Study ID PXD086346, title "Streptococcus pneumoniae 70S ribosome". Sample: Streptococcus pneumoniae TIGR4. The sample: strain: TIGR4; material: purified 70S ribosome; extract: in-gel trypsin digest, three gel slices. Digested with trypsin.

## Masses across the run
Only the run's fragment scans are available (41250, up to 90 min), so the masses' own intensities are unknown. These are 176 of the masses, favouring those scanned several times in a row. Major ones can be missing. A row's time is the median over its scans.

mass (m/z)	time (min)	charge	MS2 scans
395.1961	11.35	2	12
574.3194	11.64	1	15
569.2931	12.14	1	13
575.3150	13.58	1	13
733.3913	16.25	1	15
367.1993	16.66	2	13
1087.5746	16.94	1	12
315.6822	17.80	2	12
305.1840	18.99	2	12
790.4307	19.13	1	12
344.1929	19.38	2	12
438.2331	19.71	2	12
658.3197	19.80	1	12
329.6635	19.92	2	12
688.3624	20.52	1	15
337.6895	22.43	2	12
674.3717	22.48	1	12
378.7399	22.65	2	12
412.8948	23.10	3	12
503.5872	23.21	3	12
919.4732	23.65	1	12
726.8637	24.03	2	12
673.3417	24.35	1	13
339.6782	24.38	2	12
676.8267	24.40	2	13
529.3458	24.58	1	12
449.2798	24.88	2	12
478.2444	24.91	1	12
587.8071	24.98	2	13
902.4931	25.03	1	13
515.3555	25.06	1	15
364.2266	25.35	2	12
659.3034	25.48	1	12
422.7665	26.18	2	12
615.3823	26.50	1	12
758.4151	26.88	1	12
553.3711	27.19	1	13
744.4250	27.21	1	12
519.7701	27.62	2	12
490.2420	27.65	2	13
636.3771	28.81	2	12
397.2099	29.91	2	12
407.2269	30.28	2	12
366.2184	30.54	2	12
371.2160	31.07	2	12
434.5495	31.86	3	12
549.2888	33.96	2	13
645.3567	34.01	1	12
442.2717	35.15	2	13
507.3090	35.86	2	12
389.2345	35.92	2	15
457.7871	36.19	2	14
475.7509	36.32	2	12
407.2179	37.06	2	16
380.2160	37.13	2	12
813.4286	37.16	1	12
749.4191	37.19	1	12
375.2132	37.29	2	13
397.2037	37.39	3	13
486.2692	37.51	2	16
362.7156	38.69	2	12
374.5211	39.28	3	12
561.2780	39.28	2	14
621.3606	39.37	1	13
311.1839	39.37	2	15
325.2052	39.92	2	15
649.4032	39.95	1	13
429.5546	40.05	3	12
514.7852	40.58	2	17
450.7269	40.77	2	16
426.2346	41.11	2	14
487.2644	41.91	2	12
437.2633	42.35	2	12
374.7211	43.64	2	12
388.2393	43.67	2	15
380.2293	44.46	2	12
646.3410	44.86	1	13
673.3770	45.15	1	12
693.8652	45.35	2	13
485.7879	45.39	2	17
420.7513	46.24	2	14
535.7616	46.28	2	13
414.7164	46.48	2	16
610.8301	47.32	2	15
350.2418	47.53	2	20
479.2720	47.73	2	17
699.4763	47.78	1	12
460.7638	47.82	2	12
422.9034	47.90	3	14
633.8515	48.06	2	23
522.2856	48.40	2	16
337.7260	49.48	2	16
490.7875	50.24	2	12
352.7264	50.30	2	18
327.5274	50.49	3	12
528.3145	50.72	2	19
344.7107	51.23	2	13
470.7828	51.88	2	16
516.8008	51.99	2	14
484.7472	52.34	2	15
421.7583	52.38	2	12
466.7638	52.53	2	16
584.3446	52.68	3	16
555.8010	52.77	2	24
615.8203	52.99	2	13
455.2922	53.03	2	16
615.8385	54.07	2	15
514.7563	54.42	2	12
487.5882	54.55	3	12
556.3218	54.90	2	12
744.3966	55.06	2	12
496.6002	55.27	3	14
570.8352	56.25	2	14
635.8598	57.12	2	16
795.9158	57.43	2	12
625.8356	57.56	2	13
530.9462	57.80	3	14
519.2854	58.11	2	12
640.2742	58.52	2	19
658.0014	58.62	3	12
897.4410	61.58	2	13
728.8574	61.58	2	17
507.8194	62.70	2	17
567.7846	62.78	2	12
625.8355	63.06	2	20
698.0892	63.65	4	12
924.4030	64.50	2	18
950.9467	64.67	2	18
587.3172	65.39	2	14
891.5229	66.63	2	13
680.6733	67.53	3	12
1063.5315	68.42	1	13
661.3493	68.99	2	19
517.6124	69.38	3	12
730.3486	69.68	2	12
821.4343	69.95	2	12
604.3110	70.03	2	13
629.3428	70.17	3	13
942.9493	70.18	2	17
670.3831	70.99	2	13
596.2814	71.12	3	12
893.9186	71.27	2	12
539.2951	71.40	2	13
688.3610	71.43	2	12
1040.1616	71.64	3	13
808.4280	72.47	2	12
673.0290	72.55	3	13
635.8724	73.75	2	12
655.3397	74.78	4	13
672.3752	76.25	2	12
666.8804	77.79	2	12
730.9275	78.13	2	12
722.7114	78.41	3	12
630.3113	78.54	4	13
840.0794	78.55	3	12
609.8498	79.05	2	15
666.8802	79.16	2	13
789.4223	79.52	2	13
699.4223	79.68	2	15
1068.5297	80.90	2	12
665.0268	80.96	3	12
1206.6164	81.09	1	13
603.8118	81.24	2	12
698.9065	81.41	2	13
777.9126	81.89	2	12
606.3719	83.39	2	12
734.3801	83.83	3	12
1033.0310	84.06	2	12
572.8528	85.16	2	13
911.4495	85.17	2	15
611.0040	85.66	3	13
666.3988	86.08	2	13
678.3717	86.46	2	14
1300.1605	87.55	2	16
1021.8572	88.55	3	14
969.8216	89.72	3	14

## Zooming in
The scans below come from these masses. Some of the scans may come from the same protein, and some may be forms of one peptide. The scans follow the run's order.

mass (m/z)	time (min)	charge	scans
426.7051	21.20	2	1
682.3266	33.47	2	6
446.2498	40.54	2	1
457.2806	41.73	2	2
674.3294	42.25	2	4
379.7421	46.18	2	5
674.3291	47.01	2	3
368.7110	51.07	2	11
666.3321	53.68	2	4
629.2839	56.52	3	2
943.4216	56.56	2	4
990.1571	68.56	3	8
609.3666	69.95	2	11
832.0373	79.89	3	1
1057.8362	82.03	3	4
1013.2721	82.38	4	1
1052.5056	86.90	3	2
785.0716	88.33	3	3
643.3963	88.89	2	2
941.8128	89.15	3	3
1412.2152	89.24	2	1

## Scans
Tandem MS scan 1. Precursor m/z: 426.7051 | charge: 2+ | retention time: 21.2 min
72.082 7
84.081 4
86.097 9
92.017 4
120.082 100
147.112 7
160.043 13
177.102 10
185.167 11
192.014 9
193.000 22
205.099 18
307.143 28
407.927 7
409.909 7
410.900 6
Peak annotations: 147.112 is y1 | 307.143 is y2 | 205.099 is b2 | 177.102 is a2 | 72.082 is imm. V | 84.081 is imm. K-NH3 | 120.082 is imm. F
Match: FGANGVC(+57.02)K [0.90]

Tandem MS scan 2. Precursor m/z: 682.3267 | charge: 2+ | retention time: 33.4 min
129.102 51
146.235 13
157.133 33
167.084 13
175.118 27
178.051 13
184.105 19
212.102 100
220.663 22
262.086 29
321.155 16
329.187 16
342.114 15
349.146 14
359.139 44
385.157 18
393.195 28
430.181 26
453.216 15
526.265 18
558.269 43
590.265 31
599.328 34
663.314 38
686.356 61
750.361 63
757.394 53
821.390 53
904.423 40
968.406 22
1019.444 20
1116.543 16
Peak annotations: 175.118 is y1 | 393.195 is y3 | 663.314 is y6 | 750.361 is y7 | 821.390 is y8 | 590.265 is y11++ | 599.328 is y6-CH4SO | 686.356 is y7-CH4SO | 757.394 is y8-CH4SO | 904.423 is y9-CH4SO | 558.269 is y11-CH4SO++ | 157.133 is a2 | 359.139 is internal PNM(+15.99)
Match: ALPNM(+15.99)ASGNVAM(+15.99)R [0.99]

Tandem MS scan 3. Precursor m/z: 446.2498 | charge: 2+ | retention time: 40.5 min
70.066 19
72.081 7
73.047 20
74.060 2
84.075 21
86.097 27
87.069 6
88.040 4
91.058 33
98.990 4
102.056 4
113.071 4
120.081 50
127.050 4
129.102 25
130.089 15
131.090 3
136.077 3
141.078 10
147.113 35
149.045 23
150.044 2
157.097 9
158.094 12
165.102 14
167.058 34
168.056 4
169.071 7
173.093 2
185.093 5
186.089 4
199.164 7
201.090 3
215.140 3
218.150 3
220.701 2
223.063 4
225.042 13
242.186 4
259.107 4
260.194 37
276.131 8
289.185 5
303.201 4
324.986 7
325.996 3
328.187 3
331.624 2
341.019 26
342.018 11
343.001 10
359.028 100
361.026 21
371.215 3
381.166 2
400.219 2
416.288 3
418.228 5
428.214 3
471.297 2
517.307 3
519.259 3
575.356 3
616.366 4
Peak annotations: 147.113 is y1 | 218.150 is y2 | 289.185 is y3 | 418.228 is y4 | 616.366 is y6 | 276.131 is b2 | 129.102 is y1-H2O | 400.219 is y4-H2O | 259.107 is b2-NH3 | 72.081 is imm. V | 102.056 is imm. E | 120.081 is imm. F
Match: FQVVEAAK [0.99]

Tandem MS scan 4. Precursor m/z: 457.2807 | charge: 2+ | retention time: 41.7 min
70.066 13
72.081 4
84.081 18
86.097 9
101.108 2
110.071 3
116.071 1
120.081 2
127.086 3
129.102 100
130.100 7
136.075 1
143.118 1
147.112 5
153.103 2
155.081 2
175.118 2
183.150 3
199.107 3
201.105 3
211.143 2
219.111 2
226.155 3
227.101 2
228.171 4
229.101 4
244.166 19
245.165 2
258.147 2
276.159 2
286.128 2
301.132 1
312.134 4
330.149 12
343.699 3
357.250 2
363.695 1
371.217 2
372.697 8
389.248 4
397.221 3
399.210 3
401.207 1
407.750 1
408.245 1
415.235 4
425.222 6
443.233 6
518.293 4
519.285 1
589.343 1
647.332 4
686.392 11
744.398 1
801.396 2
Peak annotations: 147.112 is y1 | 244.166 is y2 | 357.250 is y3 | 589.343 is y5 | 686.392 is y6 | 343.699 is y6++ | 407.750 is y7++ | 228.171 is b2 | 129.102 is y1-H2O | 226.155 is y2-H2O | 211.143 is b2-NH3 | 330.149 is internal PMT | 443.233 is internal PMTL | 70.066 is imm. P | 72.081 is imm. V | 84.081 is imm. K-NH3 | 86.097 is imm. L/I | 101.108 is imm. K
Match: VKPMTLPK [0.99]

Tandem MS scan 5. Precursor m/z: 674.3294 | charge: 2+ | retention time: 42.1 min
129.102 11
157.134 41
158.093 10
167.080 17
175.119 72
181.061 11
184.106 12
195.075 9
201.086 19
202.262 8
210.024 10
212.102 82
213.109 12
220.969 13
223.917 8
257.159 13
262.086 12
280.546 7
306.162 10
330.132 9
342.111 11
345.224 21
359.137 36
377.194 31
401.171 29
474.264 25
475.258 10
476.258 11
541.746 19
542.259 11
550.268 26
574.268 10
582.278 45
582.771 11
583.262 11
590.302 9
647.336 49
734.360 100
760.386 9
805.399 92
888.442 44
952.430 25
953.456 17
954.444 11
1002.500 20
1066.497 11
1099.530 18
Relative to scan 2, the neutral mass is about 15.99 Da lighter. The peaks in common include scan 2's y1. Shifted by that mass, divided by the ion's charge: that scan's y3 to 377.194, y7 to 734.360, y8 to 805.399, y11++ to 582.278.
Peak annotations: 175.119 is y1 | 306.162 is y2 | 377.194 is y3 | 476.258 is y4 | 590.302 is y5 | 647.336 is y6 | 734.360 is y7 | 805.399 is y8 | 952.430 is y9 | 1066.497 is y10 | 582.278 is y11++ | 158.093 is y1-NH3 | 1099.530 is y11-CH4SO | 550.268 is y11-CH4SO++ | 953.456 is b10-H2O | 954.444 is b10-NH3 | 157.134 is a2 | 184.106 is internal PN-CO | 212.102 is internal PN | 262.086 is internal NM(+15.99) | 359.137 is internal PNM(+15.99)
Match: ALPNM(+15.99)ASGNVAMR [0.99]

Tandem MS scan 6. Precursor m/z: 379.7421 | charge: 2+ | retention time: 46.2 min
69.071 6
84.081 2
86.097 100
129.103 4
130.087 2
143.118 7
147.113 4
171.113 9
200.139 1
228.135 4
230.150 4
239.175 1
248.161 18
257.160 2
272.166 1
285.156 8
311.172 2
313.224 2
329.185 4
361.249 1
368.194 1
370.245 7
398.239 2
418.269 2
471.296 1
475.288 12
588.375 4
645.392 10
Peak annotations: 147.113 is y1 | 248.161 is y2 | 361.249 is y3 | 418.269 is y4 | 475.288 is y5 | 588.375 is y6 | 645.392 is y7 | 171.113 is b2 | 398.239 is b5 | 129.103 is y1-H2O | 130.087 is y1-NH3 | 230.150 is y2-H2O | 143.118 is a2 | 370.245 is a5 | 228.135 is internal GIG | 285.156 is internal GIGG | 329.185 is internal GGIT | 84.081 is imm. K-NH3 | 86.097 is imm. L/I
Match: IGIGGITK [0.99]

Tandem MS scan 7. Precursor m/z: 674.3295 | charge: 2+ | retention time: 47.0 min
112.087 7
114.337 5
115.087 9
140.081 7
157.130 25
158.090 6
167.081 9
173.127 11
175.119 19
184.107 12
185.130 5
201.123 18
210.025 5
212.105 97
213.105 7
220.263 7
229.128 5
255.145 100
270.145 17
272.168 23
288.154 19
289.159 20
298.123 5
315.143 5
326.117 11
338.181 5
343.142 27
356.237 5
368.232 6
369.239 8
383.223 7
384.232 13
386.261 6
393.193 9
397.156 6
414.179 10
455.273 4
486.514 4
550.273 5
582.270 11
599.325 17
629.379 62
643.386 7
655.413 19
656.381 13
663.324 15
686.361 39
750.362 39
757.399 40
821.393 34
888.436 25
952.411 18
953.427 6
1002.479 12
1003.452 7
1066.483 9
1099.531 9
The same precursor as scan 5, but 5 min later. A modification may sit on another residue here, which would move the fragments between the two sites. The peaks in common include scan 5's y1, y10 and y11++.
Peak annotations: 175.119 is y1 | 393.193 is y3 | 663.324 is y6 | 750.362 is y7 | 821.393 is y8 | 1066.483 is y10 | 582.270 is y11++ | 185.130 is b2 | 158.090 is y1-NH3 | 599.325 is y6-CH4SO | 686.361 is y7-CH4SO | 757.399 is y8-CH4SO | 888.436 is y9-CH4SO | 1002.479 is y10-CH4SO | 1099.531 is y11-CH4SO | 550.273 is y11-CH4SO++ | 112.087 is imm. R-NH3
Match: ALPNMASGNVAM(+15.99)R [0.99]

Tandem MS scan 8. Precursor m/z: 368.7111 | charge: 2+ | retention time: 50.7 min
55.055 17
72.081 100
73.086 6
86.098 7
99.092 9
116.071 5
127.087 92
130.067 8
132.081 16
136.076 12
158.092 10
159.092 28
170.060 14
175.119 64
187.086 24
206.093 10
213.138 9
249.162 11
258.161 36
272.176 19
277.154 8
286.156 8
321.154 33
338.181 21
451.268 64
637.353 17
Peak annotations: none made
Match: not identified

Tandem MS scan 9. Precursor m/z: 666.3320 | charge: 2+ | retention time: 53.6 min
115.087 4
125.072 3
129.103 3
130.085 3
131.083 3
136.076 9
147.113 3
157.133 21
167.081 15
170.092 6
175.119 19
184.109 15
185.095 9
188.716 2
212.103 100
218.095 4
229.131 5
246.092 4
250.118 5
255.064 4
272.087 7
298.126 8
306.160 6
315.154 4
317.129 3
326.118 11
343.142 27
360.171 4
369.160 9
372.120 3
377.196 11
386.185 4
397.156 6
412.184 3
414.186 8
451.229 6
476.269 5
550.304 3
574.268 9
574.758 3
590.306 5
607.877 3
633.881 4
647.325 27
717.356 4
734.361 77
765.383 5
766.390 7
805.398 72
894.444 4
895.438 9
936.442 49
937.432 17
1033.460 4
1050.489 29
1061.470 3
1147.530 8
Compared with scan 5, the neutral mass is about 15.99 Da lighter. Recurring here: that scan's y1, y2, y3, y4, y5, y6, y7 and y8. Moved by the same mass, divided by the ion's charge: that scan's y9 to 936.442, y10 to 1050.489, y11++ to 574.268.
Peak annotations: 175.119 is y1 | 306.160 is y2 | 377.196 is y3 | 476.269 is y4 | 590.306 is y5 | 647.325 is y6 | 734.361 is y7 | 805.398 is y8 | 936.442 is y9 | 1050.489 is y10 | 1147.530 is y11 | 574.268 is y11++ | 360.171 is y3-NH3 | 1033.460 is y10-NH3 | 157.133 is a2 | 184.109 is internal PN-CO | 212.103 is internal PN | 218.095 is internal NM-CO | 246.092 is internal NM | 317.129 is internal NMA | 343.142 is internal PNM
Match: ALPNMASGNVAMR [0.99]

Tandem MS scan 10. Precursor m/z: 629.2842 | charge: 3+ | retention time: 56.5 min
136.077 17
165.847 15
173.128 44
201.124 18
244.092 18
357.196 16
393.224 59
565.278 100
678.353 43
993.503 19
Peak annotations: 393.224 is y3 | 565.278 is y5 | 678.353 is y6 | 201.124 is b2 | 173.128 is a2 | 244.092 is internal GDA
Match: SINTAC(+57.02)SSSNDAIGDAFR [0.60]

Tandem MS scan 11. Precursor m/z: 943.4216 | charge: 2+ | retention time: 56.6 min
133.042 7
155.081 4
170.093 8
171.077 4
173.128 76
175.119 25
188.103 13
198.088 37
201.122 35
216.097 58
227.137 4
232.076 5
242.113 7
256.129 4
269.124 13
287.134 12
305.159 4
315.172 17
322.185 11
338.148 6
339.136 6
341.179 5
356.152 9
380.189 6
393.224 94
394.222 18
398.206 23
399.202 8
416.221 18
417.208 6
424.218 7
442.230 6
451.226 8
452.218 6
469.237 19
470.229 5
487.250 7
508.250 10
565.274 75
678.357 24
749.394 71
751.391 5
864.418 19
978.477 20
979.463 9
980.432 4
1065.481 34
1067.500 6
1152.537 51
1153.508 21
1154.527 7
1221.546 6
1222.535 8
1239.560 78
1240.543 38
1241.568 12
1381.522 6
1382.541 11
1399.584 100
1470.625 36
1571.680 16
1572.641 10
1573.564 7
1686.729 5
Peak annotations: 175.119 is y1 | 322.185 is y2 | 393.224 is y3 | 508.250 is y4 | 565.274 is y5 | 678.357 is y6 | 749.394 is y7 | 864.418 is y8 | 978.477 is y9 | 1065.481 is y10 | 1152.537 is y11 | 1239.560 is y12 | 1399.584 is y13 | 1470.625 is y14 | 1571.680 is y15 | 201.122 is b2 | 315.172 is b3 | 416.221 is b4 | 487.250 is b5 | 305.159 is y2-NH3 | 1221.546 is y12-H2O | 1222.535 is y12-NH3 | 1382.541 is y13-NH3 | 398.206 is b4-H2O | 469.237 is b5-H2O | 470.229 is b5-NH3 | 173.128 is a2 | 188.103 is internal NT-CO | 198.088 is internal NT-H2O | 216.097 is internal NT | 232.076 is internal AC(+57.02) | 269.124 is internal NTA-H2O | 287.134 is internal NTA | 133.042 is imm. C(cam)
Match: SINTAC(+57.02)SSSNDAIGDAFR [0.99]

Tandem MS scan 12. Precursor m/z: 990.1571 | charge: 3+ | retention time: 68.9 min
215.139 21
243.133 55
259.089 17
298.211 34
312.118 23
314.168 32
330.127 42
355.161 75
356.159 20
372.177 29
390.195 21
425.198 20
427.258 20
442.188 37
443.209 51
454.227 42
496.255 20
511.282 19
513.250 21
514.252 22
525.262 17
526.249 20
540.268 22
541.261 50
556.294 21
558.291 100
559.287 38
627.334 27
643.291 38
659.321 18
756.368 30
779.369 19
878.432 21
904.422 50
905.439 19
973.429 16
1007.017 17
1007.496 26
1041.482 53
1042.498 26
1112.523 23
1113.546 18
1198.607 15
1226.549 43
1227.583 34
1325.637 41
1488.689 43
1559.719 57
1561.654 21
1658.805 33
Peak annotations: 390.195 is y3 | 558.291 is y5 | 659.321 is y6 | 904.422 is y9 | 1041.482 is y10 | 1112.523 is y11 | 1226.549 is y12 | 1325.637 is y13 | 1488.689 is y14 | 1559.719 is y15 | 1658.805 is y16 | 298.211 is b3 | 427.258 is b4 | 556.294 is b5 | 627.334 is b6 | 756.368 is b7 | 540.268 is y5-H2O | 541.261 is y5-NH3 | 312.118 is internal EEA-H2O | 314.168 is internal ALE | 330.127 is internal EEA | 355.161 is internal PEQ | 372.177 is internal LEE | 442.188 is internal SPEQ | 443.209 is internal ALEE | 454.227 is internal PEQV | 525.262 is internal PEQVA
Match: LALEEAEISPEQVAYVNAHGTSTPANEK [0.99]

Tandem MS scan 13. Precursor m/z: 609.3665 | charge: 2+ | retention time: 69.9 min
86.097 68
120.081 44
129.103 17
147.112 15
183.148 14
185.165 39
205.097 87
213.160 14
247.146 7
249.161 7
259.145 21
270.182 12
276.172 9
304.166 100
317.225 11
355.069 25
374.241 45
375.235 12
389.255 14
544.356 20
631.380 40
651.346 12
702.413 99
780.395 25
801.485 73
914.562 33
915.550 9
Peak annotations: 147.112 is y1 | 374.241 is y4 | 544.356 is y6 | 631.380 is y7 | 702.413 is y8 | 801.485 is y9 | 914.562 is y10 | 205.097 is b2 | 304.166 is b3 | 129.103 is y1-H2O | 276.172 is a3 | 185.165 is internal VI-CO | 213.160 is internal VI | 270.182 is internal GVI | 86.097 is imm. L/I | 120.081 is imm. F
Match: FGVIVASGIGGIK [0.99]

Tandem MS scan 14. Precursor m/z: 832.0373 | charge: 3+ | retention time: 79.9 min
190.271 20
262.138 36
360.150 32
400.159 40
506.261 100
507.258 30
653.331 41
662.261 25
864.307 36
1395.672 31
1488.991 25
Peak annotations: 262.138 is y2 | 506.261 is y4 | 653.331 is y5 | 400.159 is b3 | 864.307 is b7
Match: FDHSDFDVHNAAEIQDFPFDK [0.90]

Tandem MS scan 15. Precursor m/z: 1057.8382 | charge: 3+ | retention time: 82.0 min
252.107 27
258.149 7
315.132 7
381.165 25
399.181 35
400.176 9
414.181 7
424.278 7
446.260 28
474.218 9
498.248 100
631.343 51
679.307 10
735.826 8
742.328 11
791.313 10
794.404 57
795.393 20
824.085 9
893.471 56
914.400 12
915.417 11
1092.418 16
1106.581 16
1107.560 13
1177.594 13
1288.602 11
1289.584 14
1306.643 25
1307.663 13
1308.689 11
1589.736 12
Peak annotations: 446.260 is y4 | 631.343 is y6 | 794.404 is y7 | 893.471 is y8 | 1106.581 is y10 | 1306.643 is y12 | 252.107 is b2 | 399.181 is b3 | 498.248 is b4 | 742.328 is b6 | 258.149 is y2-H2O | 381.165 is b3-H2O | 315.132 is internal EAN
Match: HNFVPM(+15.99)TAGTSEVSDYIEANVVYGQGLEK [0.90]

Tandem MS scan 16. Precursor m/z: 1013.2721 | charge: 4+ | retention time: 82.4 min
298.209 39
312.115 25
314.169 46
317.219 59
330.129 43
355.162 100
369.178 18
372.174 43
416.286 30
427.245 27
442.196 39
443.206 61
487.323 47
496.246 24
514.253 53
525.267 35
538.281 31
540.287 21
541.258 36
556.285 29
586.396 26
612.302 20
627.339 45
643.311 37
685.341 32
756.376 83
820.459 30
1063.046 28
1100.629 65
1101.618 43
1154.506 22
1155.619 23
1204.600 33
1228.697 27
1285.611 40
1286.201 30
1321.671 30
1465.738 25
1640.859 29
Relative to scan 12, this peptide measures about 1081.61 Da heavier. Shared peaks include that scan's b3, b6 and b7.
Peak annotations: 317.219 is y3 | 416.286 is y4 | 487.323 is y5 | 586.396 is y6 | 1100.629 is y12 | 820.459 is y17++ | 298.209 is b3 | 627.339 is b6 | 756.376 is b7 | 538.281 is b5-H2O | 314.169 is internal ALE | 330.129 is internal EEA | 355.162 is internal PEQ | 372.174 is internal LEE | 442.196 is internal SPEQ | 525.267 is internal PEQVA
Match: LALEEAEISPEQVAYVNAHGTSTPANEKGESGAIVAVLGK [0.60]

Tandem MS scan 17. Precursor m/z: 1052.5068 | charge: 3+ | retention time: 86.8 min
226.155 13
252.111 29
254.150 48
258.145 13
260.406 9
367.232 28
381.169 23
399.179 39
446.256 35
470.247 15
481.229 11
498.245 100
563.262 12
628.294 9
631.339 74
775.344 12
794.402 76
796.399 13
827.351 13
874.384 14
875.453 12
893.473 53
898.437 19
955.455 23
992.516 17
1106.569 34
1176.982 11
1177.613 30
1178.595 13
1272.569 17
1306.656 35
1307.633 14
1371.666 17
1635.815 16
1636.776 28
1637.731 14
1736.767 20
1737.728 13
Compared with scan 15, the neutral mass is about 15.99 Da lighter. Shared peaks include scan 15's b3, b4, y4, y6, y7, y8, y10 and y12.
Peak annotations: 446.256 is y4 | 631.339 is y6 | 794.402 is y7 | 893.473 is y8 | 1106.569 is y10 | 1177.613 is y11 | 1306.656 is y12 | 252.111 is b2 | 399.179 is b3 | 498.245 is b4 | 898.437 is b8 | 955.455 is b9 | 1272.569 is b12 | 1736.767 is b16 | 258.145 is y2-H2O | 875.453 is y8-H2O | 381.169 is b3-H2O | 563.262 is b11-H2O++ | 470.247 is a4
Match: HNFVPMTAGTSEVSDYIEANVVYGQGLEK [0.99]

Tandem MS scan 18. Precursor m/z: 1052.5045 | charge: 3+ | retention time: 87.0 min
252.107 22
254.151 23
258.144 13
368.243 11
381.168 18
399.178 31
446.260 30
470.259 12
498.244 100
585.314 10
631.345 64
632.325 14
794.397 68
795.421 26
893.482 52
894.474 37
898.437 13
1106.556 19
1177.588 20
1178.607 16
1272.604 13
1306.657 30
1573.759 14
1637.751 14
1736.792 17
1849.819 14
Same precursor as scan 17 and at about the same time. Recurring here: scan 17's b4, b8, b16, y4, y6, y7, y8 and y12.
Peak annotations: 446.260 is y4 | 631.345 is y6 | 794.397 is y7 | 893.482 is y8 | 1306.657 is y12 | 252.107 is b2 | 399.178 is b3 | 498.244 is b4 | 898.437 is b8 | 1736.792 is b16 | 1849.819 is b17 | 258.144 is y2-H2O | 1272.604 is y24-NH3++ | 381.168 is b3-H2O
Match: HNFVPMTAGTSEVSDYIEANVVYGQGLEK [0.90]

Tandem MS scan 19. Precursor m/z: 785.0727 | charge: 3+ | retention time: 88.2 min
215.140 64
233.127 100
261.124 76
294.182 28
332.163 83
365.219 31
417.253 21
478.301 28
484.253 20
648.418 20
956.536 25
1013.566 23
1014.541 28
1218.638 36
Peak annotations: 294.182 is y2 | 365.219 is y3 | 478.301 is y4 | 648.418 is y6 | 956.536 is y9 | 1013.566 is y10 | 215.140 is a2 | 332.163 is internal PYA
Match: EIPYAISNTFGFGGHNAVLAFK [0.90]

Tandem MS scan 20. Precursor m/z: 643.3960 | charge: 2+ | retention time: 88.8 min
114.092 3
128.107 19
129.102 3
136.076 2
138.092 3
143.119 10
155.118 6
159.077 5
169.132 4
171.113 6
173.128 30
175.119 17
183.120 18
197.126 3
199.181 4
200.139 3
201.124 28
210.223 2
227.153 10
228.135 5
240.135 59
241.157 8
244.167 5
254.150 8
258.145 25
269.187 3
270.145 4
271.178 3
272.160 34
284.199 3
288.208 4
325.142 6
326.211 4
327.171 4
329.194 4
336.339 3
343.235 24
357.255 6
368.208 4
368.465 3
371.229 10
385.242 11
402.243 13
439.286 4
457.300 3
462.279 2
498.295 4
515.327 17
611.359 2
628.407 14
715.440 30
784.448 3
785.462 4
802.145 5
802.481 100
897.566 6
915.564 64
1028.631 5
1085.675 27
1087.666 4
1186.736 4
Peak annotations: 175.119 is y1 | 288.208 is y2 | 402.243 is y3 | 515.327 is y4 | 628.407 is y5 | 715.440 is y6 | 802.481 is y7 | 915.564 is y8 | 1028.631 is y9 | 1085.675 is y10 | 1186.736 is y11 | 201.124 is b2 | 258.145 is b3 | 371.229 is b4 | 271.178 is y2-NH3 | 498.295 is y4-NH3 | 785.462 is y7-NH3 | 897.566 is y8-H2O | 240.135 is b3-H2O | 173.128 is a2 | 343.235 is a4 | 143.119 is internal GL-CO | 159.077 is internal TG | 171.113 is internal GL | 200.139 is internal LN-CO | 228.135 is internal LN | 254.150 is internal TGL-H2O | 272.160 is internal TGL | 284.199 is internal GLL | 385.242 is internal TGLL
Match: VTGLLSSLLNIR [0.99]

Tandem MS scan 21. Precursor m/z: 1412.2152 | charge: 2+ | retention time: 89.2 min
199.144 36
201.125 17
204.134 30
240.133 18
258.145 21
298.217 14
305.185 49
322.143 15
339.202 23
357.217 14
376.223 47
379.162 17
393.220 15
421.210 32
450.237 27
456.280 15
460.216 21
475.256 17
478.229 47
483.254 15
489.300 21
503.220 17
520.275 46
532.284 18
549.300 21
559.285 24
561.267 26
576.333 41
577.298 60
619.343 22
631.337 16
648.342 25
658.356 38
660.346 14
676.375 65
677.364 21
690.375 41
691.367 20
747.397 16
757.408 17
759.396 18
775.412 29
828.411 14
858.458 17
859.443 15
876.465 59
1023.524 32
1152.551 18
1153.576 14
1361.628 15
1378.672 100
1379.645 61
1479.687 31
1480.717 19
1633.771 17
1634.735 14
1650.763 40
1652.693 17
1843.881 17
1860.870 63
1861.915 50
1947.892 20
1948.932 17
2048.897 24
Peak annotations: 204.134 is y2 | 305.185 is y3 | 376.223 is y4 | 489.300 is y5 | 576.333 is y6 | 690.375 is y7 | 876.465 is y8 | 1023.524 is y9 | 1152.551 is y10 | 1378.672 is y12 | 1479.687 is y13 | 1650.763 is y15 | 199.144 is b2 | 298.217 is b3 | 456.280 is b5 | 619.343 is b6 | 676.375 is b7 | 859.443 is y8-NH3 | 1361.628 is y12-NH3 | 1633.771 is y15-NH3 | 1843.881 is y17-NH3 | 658.356 is b7-H2O | 858.458 is b9-H2O | 201.125 is internal VT | 240.133 is internal VTG-H2O | 258.145 is internal VTG | 379.162 is internal TGYG | 421.210 is internal VTGY | 483.254 is internal PIGNT
Match: VVVTGYGVTSPIGNTPEEFWNSLATGK [0.99]

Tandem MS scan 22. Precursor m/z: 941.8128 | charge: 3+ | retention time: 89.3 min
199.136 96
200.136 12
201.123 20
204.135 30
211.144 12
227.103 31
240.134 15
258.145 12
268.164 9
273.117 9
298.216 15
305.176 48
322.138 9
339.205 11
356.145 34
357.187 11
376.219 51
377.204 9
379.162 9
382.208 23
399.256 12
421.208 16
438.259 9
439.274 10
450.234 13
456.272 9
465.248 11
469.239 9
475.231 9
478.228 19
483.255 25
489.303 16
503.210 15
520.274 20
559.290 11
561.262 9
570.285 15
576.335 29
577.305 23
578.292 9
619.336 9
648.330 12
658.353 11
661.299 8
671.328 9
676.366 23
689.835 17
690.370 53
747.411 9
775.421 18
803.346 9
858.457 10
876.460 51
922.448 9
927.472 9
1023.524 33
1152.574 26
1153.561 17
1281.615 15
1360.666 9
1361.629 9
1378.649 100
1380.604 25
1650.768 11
The same neutral mass as scan 21, in a different charge state and at about the same time. Shared peaks include scan 21's y5, y6, y7, y8, y9, y10, y12 and y15.
Peak annotations: 204.135 is y2 | 305.176 is y3 | 376.219 is y4 | 489.303 is y5 | 576.335 is y6 | 690.370 is y7 | 876.460 is y8 | 1023.524 is y9 | 1152.574 is y10 | 1281.615 is y11 | 1378.649 is y12 | 689.835 is y12++ | 1650.768 is y15 | 298.216 is b3 | 399.256 is b4 | 619.336 is b6 | 676.366 is b7 | 775.421 is b8 | 1360.666 is y12-H2O | 1361.629 is y12-NH3 | 922.448 is y17-NH3++ | 658.353 is b7-H2O | 858.457 is b9-H2O | 201.123 is internal VT | 211.144 is internal PI | 227.103 is internal PE | 240.134 is internal VTG-H2O | 258.145 is internal VTG | 268.164 is internal PIG | 273.117 is internal GNT | 322.138 is internal TGY | 356.145 is internal PEE | 379.162 is internal TGYG | 382.208 is internal PIGN | 421.208 is internal VTGY | 483.255 is internal PIGNT | 503.210 is internal PEEF
Match: VVVTGYGVTSPIGNTPEEFWNSLATGK [0.99]

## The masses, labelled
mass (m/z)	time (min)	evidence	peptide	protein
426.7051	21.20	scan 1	FGANGVC(+57.02)K	fabF
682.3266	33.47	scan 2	ALPNM(+15.99)ASGNVAM(+15.99)R	fabF
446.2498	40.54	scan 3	FQVVEAAK	SP_1112 (or a close relative)
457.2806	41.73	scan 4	VKPMTLPK	fabF
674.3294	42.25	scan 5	ALPNM(+15.99)ASGNVAMR	fabF
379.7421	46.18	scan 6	IGIGGITK	fabF
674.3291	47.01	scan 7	ALPNMASGNVAM(+15.99)R	fabF
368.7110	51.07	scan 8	unassigned	-
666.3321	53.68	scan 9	ALPNMASGNVAMR	fabF
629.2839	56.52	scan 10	SINTAC(+57.02)SSSNDAIGDAFR (uncertain)	fabF, if the peptide is right
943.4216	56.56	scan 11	SINTAC(+57.02)SSSNDAIGDAFR	fabF
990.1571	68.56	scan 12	LALEEAEISPEQVAYVNAHGTSTPANEK	fabF
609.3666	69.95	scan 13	FGVIVASGIGGIK	fabF
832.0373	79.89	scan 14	FDHSDFDVHNAAEIQDFPFDK	fabF
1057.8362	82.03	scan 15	HNFVPM(+15.99)TAGTSEVSDYIEANVVYGQGLEK	fabF
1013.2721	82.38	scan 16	LALEEAEISPEQVAYVNAHGTSTPANEKGESGAIVAVLGK (uncertain)	fabF, if the peptide is right
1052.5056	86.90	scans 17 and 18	HNFVPMTAGTSEVSDYIEANVVYGQGLEK	fabF
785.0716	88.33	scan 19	EIPYAISNTFGFGGHNAVLAFK	fabF
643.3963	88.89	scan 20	VTGLLSSLLNIR	SP_1112 (or a close relative)
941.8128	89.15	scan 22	VVVTGYGVTSPIGNTPEEFWNSLATGK	fabF
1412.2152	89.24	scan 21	VVVTGYGVTSPIGNTPEEFWNSLATGK	fabF

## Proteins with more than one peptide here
- Scans 1, 2, 4, 5, 6, 7, 9, 11, 12, 13, 14, 15, 17, 18, 19, 21 and 22: 11 peptides of 3-oxoacyl-[acyl-carrier-protein] synthase 2 (fabF, A0A0H2UNK4). These scans cover residues 6-61, 101-113, 130-176, 285-312 and 356-406 of its 411 residues. Scans 10 and 16 may belong here too.
- Scans 3 and 20: 2 peptides of DegV domain-containing protein SP_1112 (SP_1112, Q97QT7). These scans cover residues 125-132 and 175-186 of its 279 residues. Each could also come from a close relative.